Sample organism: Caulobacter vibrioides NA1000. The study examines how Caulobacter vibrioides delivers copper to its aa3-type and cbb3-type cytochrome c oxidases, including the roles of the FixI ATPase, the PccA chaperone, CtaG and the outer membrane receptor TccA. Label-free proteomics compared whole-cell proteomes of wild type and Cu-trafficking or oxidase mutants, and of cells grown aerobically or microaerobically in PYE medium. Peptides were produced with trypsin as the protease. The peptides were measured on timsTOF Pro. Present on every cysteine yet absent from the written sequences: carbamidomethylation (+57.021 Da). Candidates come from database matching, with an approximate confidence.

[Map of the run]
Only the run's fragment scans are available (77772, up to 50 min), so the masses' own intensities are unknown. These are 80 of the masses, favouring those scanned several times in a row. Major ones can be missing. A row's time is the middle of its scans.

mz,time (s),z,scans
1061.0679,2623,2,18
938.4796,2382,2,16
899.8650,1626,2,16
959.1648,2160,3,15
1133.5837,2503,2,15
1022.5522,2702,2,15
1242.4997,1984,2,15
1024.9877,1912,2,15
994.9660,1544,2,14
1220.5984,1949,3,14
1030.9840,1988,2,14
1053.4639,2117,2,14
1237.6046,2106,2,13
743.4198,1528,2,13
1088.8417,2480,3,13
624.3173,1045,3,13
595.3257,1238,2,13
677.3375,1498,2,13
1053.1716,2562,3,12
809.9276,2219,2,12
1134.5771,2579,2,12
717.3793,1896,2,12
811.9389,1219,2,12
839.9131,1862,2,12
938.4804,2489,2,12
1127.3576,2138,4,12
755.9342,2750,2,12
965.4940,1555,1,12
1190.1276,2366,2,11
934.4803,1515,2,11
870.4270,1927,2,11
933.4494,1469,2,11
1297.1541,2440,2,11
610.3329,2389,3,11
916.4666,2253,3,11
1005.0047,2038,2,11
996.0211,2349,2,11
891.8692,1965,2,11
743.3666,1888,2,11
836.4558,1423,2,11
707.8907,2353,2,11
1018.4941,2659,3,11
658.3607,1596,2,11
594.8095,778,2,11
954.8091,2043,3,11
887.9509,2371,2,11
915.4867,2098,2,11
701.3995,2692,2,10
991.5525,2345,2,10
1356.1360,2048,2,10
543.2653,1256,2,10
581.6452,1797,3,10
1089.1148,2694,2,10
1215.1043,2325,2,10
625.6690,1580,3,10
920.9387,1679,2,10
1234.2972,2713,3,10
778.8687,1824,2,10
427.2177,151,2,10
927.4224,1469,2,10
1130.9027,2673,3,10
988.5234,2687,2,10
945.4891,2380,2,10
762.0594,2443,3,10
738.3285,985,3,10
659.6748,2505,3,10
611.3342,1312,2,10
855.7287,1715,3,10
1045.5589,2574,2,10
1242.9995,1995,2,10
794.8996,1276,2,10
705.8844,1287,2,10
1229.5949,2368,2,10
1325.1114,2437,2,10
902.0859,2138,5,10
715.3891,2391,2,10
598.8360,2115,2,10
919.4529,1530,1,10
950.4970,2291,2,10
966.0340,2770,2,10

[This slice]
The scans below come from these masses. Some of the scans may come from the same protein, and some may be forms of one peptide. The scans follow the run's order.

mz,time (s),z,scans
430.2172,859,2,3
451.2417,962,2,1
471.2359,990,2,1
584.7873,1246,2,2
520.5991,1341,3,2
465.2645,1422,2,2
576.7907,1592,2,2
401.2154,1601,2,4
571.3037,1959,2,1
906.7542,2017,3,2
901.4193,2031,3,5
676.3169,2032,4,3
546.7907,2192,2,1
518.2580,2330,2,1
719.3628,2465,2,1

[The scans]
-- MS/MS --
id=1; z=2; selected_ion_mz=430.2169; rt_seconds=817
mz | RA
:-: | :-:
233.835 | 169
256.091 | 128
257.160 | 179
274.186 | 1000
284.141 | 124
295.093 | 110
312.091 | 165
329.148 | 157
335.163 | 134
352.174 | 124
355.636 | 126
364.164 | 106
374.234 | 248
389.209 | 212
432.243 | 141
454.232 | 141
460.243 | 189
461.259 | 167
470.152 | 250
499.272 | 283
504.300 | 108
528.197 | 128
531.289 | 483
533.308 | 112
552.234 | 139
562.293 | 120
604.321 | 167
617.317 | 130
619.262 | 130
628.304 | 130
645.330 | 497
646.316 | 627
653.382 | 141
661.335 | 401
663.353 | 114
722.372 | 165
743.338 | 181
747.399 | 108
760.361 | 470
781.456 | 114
Putative peptide: VNDAADVR
Conf.: 99%
Source protein: Citrate lyase beta chain/citryl-CoA lyase subunit (CCNA_03774, A0A0H3CCF9)
Peak identities:
y2-17 257.16
y2 274.19
b3 329.15
y3 389.21
y4 460.24
y5 531.29
y6-18 628.30
y6 646.32
y7-17 743.34
y7 760.36

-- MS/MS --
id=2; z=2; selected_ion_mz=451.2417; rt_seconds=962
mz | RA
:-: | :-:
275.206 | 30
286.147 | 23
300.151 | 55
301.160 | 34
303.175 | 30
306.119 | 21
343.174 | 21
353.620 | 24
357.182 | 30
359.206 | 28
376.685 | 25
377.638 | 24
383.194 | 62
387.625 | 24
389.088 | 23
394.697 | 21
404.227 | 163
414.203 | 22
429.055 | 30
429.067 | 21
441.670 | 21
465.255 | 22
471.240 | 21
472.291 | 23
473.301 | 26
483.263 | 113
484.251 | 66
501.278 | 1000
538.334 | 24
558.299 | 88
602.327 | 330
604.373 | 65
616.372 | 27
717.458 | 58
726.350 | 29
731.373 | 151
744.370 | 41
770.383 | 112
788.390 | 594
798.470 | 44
Putative peptide: LGETPTAGR
Conf.: 99%
Source protein: Integral membrane protein (CCNA_00516, A0A0H3C5M9)
Peak identities:
y3-17 286.15
b3 300.15
y3 303.18
y7-18(2+) 357.18
b4-18 383.19
y8(2+) 394.70
y4 404.23
y5-18 483.26
y5-17 484.25
y5 501.28
y6 602.33
y7 731.37
y8-18 770.38
y8 788.39

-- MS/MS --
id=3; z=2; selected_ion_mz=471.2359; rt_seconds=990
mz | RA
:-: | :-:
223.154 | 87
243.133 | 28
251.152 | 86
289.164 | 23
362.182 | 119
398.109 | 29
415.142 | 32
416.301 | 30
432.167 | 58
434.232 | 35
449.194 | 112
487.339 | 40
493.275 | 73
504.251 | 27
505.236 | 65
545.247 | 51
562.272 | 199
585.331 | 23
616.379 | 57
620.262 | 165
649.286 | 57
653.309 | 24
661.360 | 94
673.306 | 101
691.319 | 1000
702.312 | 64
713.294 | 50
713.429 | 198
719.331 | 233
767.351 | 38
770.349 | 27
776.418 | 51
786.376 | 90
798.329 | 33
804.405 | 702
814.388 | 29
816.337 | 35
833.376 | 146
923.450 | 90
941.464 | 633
Putative peptide: HLEICNR
Conf.: 99%
Source protein: Citrate lyase beta chain/citryl-CoA lyase subunit (CCNA_03774, A0A0H3CCF9)
Peak identities:
a2 223.15
internal-LE 243.13
b2 251.15
y2 289.16
b3-18 362.18
y3-17 432.17
y3 449.19
b4 493.28
y4-17 545.25
y4 562.27
b5 653.31
y5-18 673.31
y5 691.32
b6 767.35
y6 804.41
prec 941.46
Looks chimeric with: EVPEAIRK (2+), giving y3 416.30, y4 487.34, y5 616.38, y6 713.43

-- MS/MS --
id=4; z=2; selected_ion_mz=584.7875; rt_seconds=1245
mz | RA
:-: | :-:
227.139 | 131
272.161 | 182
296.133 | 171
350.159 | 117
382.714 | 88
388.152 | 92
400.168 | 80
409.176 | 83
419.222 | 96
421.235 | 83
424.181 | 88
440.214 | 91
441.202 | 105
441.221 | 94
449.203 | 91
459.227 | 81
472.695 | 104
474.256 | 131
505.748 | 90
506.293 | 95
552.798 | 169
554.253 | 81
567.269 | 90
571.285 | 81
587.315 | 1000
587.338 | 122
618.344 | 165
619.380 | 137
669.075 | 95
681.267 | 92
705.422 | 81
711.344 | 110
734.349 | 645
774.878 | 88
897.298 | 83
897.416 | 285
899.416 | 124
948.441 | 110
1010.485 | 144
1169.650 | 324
Putative peptide: SALYM(ox)PASNAK
Conf.: 99%
Source protein: Citrate lyase beta chain/citryl-CoA lyase subunit (CCNA_03774, A0A0H3CCF9)
Peak identities:
b3 272.16
y4 419.22
y8-18(2+) 440.21
y8(2+) 449.20
y9(2+) 505.75
y6 587.32
y7 734.35
y8 897.42
y9 1010.49

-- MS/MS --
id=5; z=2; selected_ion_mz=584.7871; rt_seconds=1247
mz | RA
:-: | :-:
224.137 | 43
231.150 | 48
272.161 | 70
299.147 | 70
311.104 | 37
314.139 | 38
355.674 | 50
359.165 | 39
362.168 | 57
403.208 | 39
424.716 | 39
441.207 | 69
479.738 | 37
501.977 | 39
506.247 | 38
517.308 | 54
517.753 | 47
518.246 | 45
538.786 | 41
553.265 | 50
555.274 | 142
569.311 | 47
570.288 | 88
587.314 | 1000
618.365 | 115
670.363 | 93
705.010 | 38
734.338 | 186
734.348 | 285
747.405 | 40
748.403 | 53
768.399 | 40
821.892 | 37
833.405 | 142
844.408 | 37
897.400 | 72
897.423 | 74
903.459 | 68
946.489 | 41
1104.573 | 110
Same precursor as scan 4 and at about the same time. The peaks in common include scan 4's b3, y6, y7 and y8.
Putative peptide: SALYM(ox)PASNAK
Conf.: 90%
Source protein: Citrate lyase beta chain/citryl-CoA lyase subunit (CCNA_03774, A0A0H3CCF9)
Peak identities:
b3 272.16
internal-YM(ox) 311.10
y7-17(2+) 359.17
internal-PASNA 441.21
y6-18 569.31
y6-17 570.29
y6 587.31
y7 734.35
y8 897.42

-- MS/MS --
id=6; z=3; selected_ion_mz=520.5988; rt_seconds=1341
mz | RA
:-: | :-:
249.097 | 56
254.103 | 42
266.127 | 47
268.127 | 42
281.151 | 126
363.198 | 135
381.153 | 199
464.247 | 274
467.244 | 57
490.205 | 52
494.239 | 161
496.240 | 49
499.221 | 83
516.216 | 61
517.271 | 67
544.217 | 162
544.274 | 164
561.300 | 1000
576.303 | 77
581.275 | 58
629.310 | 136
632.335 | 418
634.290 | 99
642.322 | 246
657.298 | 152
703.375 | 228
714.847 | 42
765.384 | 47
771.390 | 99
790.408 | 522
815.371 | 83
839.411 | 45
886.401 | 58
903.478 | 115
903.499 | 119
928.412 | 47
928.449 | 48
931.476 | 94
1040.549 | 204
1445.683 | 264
Putative peptide: LYDQHLSAAPTSTR
Conf.: 99%
Source protein: Citrate lyase beta chain/citryl-CoA lyase subunit (CCNA_03774, A0A0H3CCF9)
Peak identities:
internal-QH 266.13
y5(2+) 281.15
y3 363.20
internal-DQH 381.15
y4 464.25
internal-DQHL 494.24
internal-YDQH 544.22
y5-17 544.27
y5 561.30
y11-17(2+) 576.30
y6 632.34
y12(2+) 642.32
b5 657.30
y7 703.38
y13-18(2+) 714.85
y8 790.41
b7-18 839.41
y9 903.50
b8 928.45
y10 1040.55

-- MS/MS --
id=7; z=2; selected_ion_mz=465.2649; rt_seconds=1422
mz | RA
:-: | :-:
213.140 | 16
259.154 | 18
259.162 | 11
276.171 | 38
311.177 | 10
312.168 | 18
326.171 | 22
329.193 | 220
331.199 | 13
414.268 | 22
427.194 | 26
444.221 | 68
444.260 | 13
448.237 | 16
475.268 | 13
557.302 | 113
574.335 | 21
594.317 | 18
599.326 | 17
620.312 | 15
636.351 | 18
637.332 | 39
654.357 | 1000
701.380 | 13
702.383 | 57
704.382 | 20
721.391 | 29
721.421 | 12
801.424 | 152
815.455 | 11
Putative peptide: KFPIDGPR
Conf.: 99%
Source protein: Phosphoribosylformylglycinamidine synthase subunit PurL (purL, Q9A5F0)
Peak identities:
b2 276.17
y3-17 312.17
internal-PID 326.17
y3 329.19
y4-17 427.19
y4 444.22
y5 557.30
y6-18 636.35
y6-17 637.33
y6 654.36
y7 801.42

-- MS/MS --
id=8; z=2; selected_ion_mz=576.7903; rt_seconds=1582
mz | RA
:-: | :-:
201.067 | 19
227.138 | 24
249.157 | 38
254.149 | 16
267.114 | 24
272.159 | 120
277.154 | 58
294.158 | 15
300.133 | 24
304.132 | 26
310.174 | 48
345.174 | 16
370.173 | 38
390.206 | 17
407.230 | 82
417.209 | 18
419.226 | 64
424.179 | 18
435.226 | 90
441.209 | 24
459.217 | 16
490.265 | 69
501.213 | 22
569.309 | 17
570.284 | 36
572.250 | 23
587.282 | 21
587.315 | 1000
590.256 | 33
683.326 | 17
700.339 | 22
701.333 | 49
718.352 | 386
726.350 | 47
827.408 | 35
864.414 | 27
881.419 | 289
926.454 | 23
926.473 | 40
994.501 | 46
Against scan 5, this peptide measures about 15.99 Da lighter. The peaks in common include scan 5's b3 and y6. Moved by the same mass: that scan's y7 to 718.35, y8 to 881.42.
Putative peptide: SALYMPASNAK
Conf.: 99%
Source protein: Citrate lyase beta chain/citryl-CoA lyase subunit (CCNA_03774, A0A0H3CCF9)
Peak identities:
b3-18 254.15
b3 272.16
internal-LY 277.15
y6(2+) 294.16
internal-PASN 370.17
a4 407.23
b4-18 417.21
y4 419.23
b4 435.23
y8(2+) 441.21
y5 490.27
y6-18 569.31
y6-17 570.28
y6 587.32
y7-18 700.34
y7-17 701.33
y7 718.35
y8 881.42
y9 994.50

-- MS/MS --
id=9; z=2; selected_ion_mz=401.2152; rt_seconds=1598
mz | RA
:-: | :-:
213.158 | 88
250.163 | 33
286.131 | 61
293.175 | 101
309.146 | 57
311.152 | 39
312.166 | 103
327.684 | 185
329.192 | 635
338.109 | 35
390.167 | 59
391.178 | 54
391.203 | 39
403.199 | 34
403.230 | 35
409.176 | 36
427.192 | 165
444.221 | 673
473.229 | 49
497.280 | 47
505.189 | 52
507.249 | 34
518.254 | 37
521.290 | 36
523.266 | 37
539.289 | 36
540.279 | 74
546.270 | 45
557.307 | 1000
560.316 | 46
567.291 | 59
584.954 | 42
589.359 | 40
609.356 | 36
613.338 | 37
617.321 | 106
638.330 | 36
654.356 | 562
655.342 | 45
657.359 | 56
Compared with scan 7, this peptide measures about 128.10 Da lighter. The peaks in common include that scan's y3, y4, y5 and y6.
Putative peptide: FPIDGPR
Conf.: 99%
Source protein: Phosphoribosylformylglycinamidine synthase subunit PurL (purL, Q9A5F0)
Peak identities:
y3-17 312.17
y6(2+) 327.68
y3 329.19
y4-17 427.19
y4 444.22
y5-18 539.29
y5-17 540.28
y5 557.31
y6 654.36

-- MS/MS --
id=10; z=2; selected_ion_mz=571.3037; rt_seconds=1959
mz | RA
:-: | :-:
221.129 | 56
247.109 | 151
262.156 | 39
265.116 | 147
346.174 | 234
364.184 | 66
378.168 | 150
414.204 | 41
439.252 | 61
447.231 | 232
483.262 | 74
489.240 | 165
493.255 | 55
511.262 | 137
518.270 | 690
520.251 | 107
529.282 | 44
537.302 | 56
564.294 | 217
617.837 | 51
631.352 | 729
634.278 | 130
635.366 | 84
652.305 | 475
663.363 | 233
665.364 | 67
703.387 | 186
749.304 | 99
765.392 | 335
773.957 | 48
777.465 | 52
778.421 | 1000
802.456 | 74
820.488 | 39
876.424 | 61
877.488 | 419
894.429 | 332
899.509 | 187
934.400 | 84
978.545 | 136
Putative peptide: YTVFLASQGR
Conf.: 99%
Source protein: Integral membrane protein (CCNA_00516, A0A0H3C5M9)
Peak identities:
b2-18 247.11
b2 265.12
b3-18 346.17
b3 364.18
y8(2+) 439.25
y4 447.23
a4 483.26
b4 511.26
y5 518.27
y6 631.35
y7 778.42
y8 877.49
y9 978.55
Looks chimeric with: RYPFVLANDDTQDR (3+), giving b4 564.29, y5 634.28, b5 663.36, y6 749.30

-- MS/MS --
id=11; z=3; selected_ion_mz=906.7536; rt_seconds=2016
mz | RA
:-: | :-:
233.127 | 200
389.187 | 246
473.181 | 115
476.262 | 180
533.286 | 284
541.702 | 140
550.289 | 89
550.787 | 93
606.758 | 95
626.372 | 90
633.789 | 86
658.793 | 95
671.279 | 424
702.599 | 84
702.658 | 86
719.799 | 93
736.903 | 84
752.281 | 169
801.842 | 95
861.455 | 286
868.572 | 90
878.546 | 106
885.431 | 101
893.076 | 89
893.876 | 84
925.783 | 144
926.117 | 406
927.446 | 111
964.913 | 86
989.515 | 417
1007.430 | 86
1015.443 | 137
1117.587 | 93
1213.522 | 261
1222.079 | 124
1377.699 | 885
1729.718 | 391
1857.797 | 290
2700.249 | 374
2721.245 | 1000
Putative peptide: M(ox)ESHNHPSYIEPYQGAATGVGGIMR
Conf.: 99%
Source protein: Phosphoribosylformylglycinamidine synthase subunit PurL (purL, Q9A5F0)
Peak identities:
y4 476.26
y5 533.29
b9-17(2+) 541.70
y12-18(2+) 550.29
y12-17(2+) 550.79
b10(2+) 606.76
b11(2+) 671.28
b12(2+) 719.80
b6 752.28
y9 861.46
b15(2+) 893.88
b17(2+) 964.91
y11 989.52
b18(2+) 1015.44
y12 1117.59
y14 1377.70
b14 1729.72
b16 1857.80

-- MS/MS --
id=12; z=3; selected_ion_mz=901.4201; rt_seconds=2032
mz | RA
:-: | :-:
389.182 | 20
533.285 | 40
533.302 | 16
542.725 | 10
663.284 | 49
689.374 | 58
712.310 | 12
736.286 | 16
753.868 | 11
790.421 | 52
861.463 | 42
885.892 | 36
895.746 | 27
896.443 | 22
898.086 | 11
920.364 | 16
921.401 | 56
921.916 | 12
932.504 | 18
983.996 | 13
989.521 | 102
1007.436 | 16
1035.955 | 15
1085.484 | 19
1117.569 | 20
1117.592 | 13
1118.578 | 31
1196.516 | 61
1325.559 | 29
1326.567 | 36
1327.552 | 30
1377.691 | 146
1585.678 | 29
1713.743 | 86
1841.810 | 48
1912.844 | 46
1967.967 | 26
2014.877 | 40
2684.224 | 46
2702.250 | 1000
Relative to scan 11, this peptide measures about 16.00 Da lighter. Shared peaks include scan 11's y5, y9, y11, y12 and y14. Moved by the same mass, divided by the ion's charge: scan 11's b6 to 736.29, b11(2+) to 663.28, b14 to 1713.74, b15(2+) to 885.89, b16 to 1841.81.
Putative peptide: MESHNHPSYIEPYQGAATGVGGIMR
Conf.: 99%
Source protein: Phosphoribosylformylglycinamidine synthase subunit PurL (purL, Q9A5F0)
Peak identities:
internal-PYQ 389.18
y5 533.29
b11(2+) 663.28
y7 689.37
b6 736.29
y15(2+) 753.87
y8 790.42
y9 861.46
b15(2+) 885.89
prec-17(3+) 895.75
b8 920.36
b16(2+) 921.40
y10 932.50
y19(2+) 984.00
y11 989.52
b18(2+) 1007.44
b19(2+) 1035.96
b20(2+) 1085.48
y12 1117.57
b10 1196.52
b11 1325.56
b11 13C 1326.57
y14 1377.69
b13 1585.68
b14 1713.74
b16 1841.81
b17 1912.84
prec 2702.25

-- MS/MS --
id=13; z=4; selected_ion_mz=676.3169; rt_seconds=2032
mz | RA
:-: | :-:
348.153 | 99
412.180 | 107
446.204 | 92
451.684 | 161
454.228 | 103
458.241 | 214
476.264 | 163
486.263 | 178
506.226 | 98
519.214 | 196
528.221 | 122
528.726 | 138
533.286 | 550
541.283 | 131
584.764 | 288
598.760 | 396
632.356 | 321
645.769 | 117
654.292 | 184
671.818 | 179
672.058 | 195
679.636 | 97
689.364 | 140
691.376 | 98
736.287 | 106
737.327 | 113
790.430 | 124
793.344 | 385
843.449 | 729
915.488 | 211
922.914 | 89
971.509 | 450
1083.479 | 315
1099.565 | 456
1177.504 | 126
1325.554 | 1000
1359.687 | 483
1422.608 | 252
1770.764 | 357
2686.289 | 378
The same neutral mass as scan 12, in a different charge state and at about the same time. Shared peaks include that scan's b6, b11, y5, y7 and y8.
Putative peptide: MESHNHPSYIEPYQGAATGVGGIMR
Conf.: 90%
Source protein: Phosphoribosylformylglycinamidine synthase subunit PurL (purL, Q9A5F0)
Peak identities:
internal-PSY 348.15
internal-PYQG 446.20
b8-18(2+) 451.68
y10-17(2+) 458.24
y4 476.26
y11-18(2+) 486.26
y5 533.29
b10(2+) 598.76
y6 632.36
prec-18(4+) 671.82
prec-17(4+) 672.06
y7 689.36
b6 736.29
y8 790.43
b13(2+) 793.34
y9-18 843.45
y11-18 971.51
y12-18 1099.57
b11 1325.55
y14-18 1359.69
b12 1422.61
b15 1770.76

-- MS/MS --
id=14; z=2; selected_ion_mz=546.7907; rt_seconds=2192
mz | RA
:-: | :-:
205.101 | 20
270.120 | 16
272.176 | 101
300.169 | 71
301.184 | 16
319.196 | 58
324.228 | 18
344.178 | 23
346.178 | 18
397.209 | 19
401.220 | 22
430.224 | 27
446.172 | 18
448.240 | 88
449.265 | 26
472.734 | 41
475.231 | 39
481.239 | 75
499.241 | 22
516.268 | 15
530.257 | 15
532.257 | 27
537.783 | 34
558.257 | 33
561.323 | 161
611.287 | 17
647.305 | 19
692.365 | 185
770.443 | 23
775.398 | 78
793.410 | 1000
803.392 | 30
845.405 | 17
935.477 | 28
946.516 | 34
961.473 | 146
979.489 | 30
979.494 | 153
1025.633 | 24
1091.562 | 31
Putative peptide: LWTMIETAK
Conf.: 99%
Source protein: Citrate lyase beta chain/citryl-CoA lyase subunit (CCNA_03774, A0A0H3CCF9)
Peak identities:
a2 272.18
b2 300.17
y3-18 301.18
y3 319.20
internal-IET 344.18
internal-TMI 346.18
y7(2+) 397.21
b3 401.22
y4-18 430.22
y4 448.24
y8-18(2+) 481.24
b4 532.26
prec-18(2+) 537.78
y5 561.32
y6 692.37
y7-18 775.40
y7 793.41
y8-18 961.47
y8 979.49

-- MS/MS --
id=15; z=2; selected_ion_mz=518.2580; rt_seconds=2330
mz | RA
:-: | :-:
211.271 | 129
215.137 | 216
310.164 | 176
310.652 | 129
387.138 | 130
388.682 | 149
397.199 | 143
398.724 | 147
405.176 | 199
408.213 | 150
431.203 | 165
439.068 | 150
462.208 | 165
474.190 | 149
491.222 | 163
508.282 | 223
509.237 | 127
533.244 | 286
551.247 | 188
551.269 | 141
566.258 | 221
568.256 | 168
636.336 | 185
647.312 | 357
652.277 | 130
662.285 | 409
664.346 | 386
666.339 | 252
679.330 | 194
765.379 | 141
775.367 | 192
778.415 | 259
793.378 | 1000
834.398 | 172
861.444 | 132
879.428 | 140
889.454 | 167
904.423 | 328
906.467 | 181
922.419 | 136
Putative peptide: unassigned

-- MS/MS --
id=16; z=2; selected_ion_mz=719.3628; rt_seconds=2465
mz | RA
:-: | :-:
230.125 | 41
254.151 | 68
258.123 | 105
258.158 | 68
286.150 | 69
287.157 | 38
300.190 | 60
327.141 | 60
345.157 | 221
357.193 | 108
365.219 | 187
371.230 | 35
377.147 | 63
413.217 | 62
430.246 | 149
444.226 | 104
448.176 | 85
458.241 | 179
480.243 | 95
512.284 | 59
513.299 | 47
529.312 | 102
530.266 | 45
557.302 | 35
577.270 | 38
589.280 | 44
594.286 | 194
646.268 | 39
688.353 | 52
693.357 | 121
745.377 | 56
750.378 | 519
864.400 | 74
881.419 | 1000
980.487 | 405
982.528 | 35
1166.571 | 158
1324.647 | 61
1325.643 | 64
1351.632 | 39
Putative peptide: LSAWVMGVNDFAK
Conf.: 99%
Source protein: Citrate lyase beta chain/citryl-CoA lyase subunit (CCNA_03774, A0A0H3CCF9)
Peak identities:
b3-18 254.15
internal-AW 258.12
internal-SAW 345.16
internal-AWV 357.19
y3 365.22
internal-NDF 377.15
a4 430.25
internal-SAWV 444.23
b4 458.24
y4 480.24
a5 529.31
b5 557.30
y5-17 577.27
y5 594.29
b6 688.35
y6 693.36
b7 745.38
y7 750.38
y8-17 864.40
y8 881.42
y9 980.49
y10 1166.57
y12 1324.65
y12 13C 1325.64

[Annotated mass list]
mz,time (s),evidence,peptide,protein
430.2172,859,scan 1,VNDAADVR,Citrate lyase beta chain/citryl-CoA lyase subunit (A0A0H3CCF9)
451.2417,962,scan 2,LGETPTAGR,Integral membrane protein (A0A0H3C5M9)
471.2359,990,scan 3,HLEICNR,Citrate lyase beta chain/citryl-CoA lyase subunit (A0A0H3CCF9)
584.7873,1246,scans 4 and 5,SALYM(ox)PASNAK,Citrate lyase beta chain/citryl-CoA lyase subunit (A0A0H3CCF9)
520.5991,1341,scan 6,LYDQHLSAAPTSTR,Citrate lyase beta chain/citryl-CoA lyase subunit (A0A0H3CCF9)
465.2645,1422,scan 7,KFPIDGPR,purL
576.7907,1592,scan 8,SALYMPASNAK,Citrate lyase beta chain/citryl-CoA lyase subunit (A0A0H3CCF9)
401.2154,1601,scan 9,FPIDGPR,purL
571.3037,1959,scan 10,YTVFLASQGR,Integral membrane protein (A0A0H3C5M9)
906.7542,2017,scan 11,M(ox)ESHNHPSYIEPYQGAATGVGGIMR,purL
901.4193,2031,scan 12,MESHNHPSYIEPYQGAATGVGGIMR,purL
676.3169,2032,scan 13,MESHNHPSYIEPYQGAATGVGGIMR,purL
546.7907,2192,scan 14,LWTMIETAK,Citrate lyase beta chain/citryl-CoA lyase subunit (A0A0H3CCF9)
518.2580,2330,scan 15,not assigned,-
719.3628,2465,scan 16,LSAWVMGVNDFAK,Citrate lyase beta chain/citryl-CoA lyase subunit (A0A0H3CCF9)

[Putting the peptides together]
- Scans 1, 3, 4, 5, 6, 8, 14 and 16: 6 peptides of Citrate lyase beta chain/citryl-CoA lyase subunit (CCNA_03774, A0A0H3CCF9). These scans cover residues 12-22, 101-131, 148-160 and 227-233 of its 295 residues.
- Scans 2 and 10: 2 peptides of Integral membrane protein (CCNA_00516, A0A0H3C5M9). These scans cover residues 153-161 and 202-211 of its 249 residues.
- Scans 7, 9, 11, 12 and 13: 3 peptides of Phosphoribosylformylglycinamidine synthase subunit PurL (purL, Q9A5F0). These scans cover residues 64-71 and 95-119 of its 739 residues.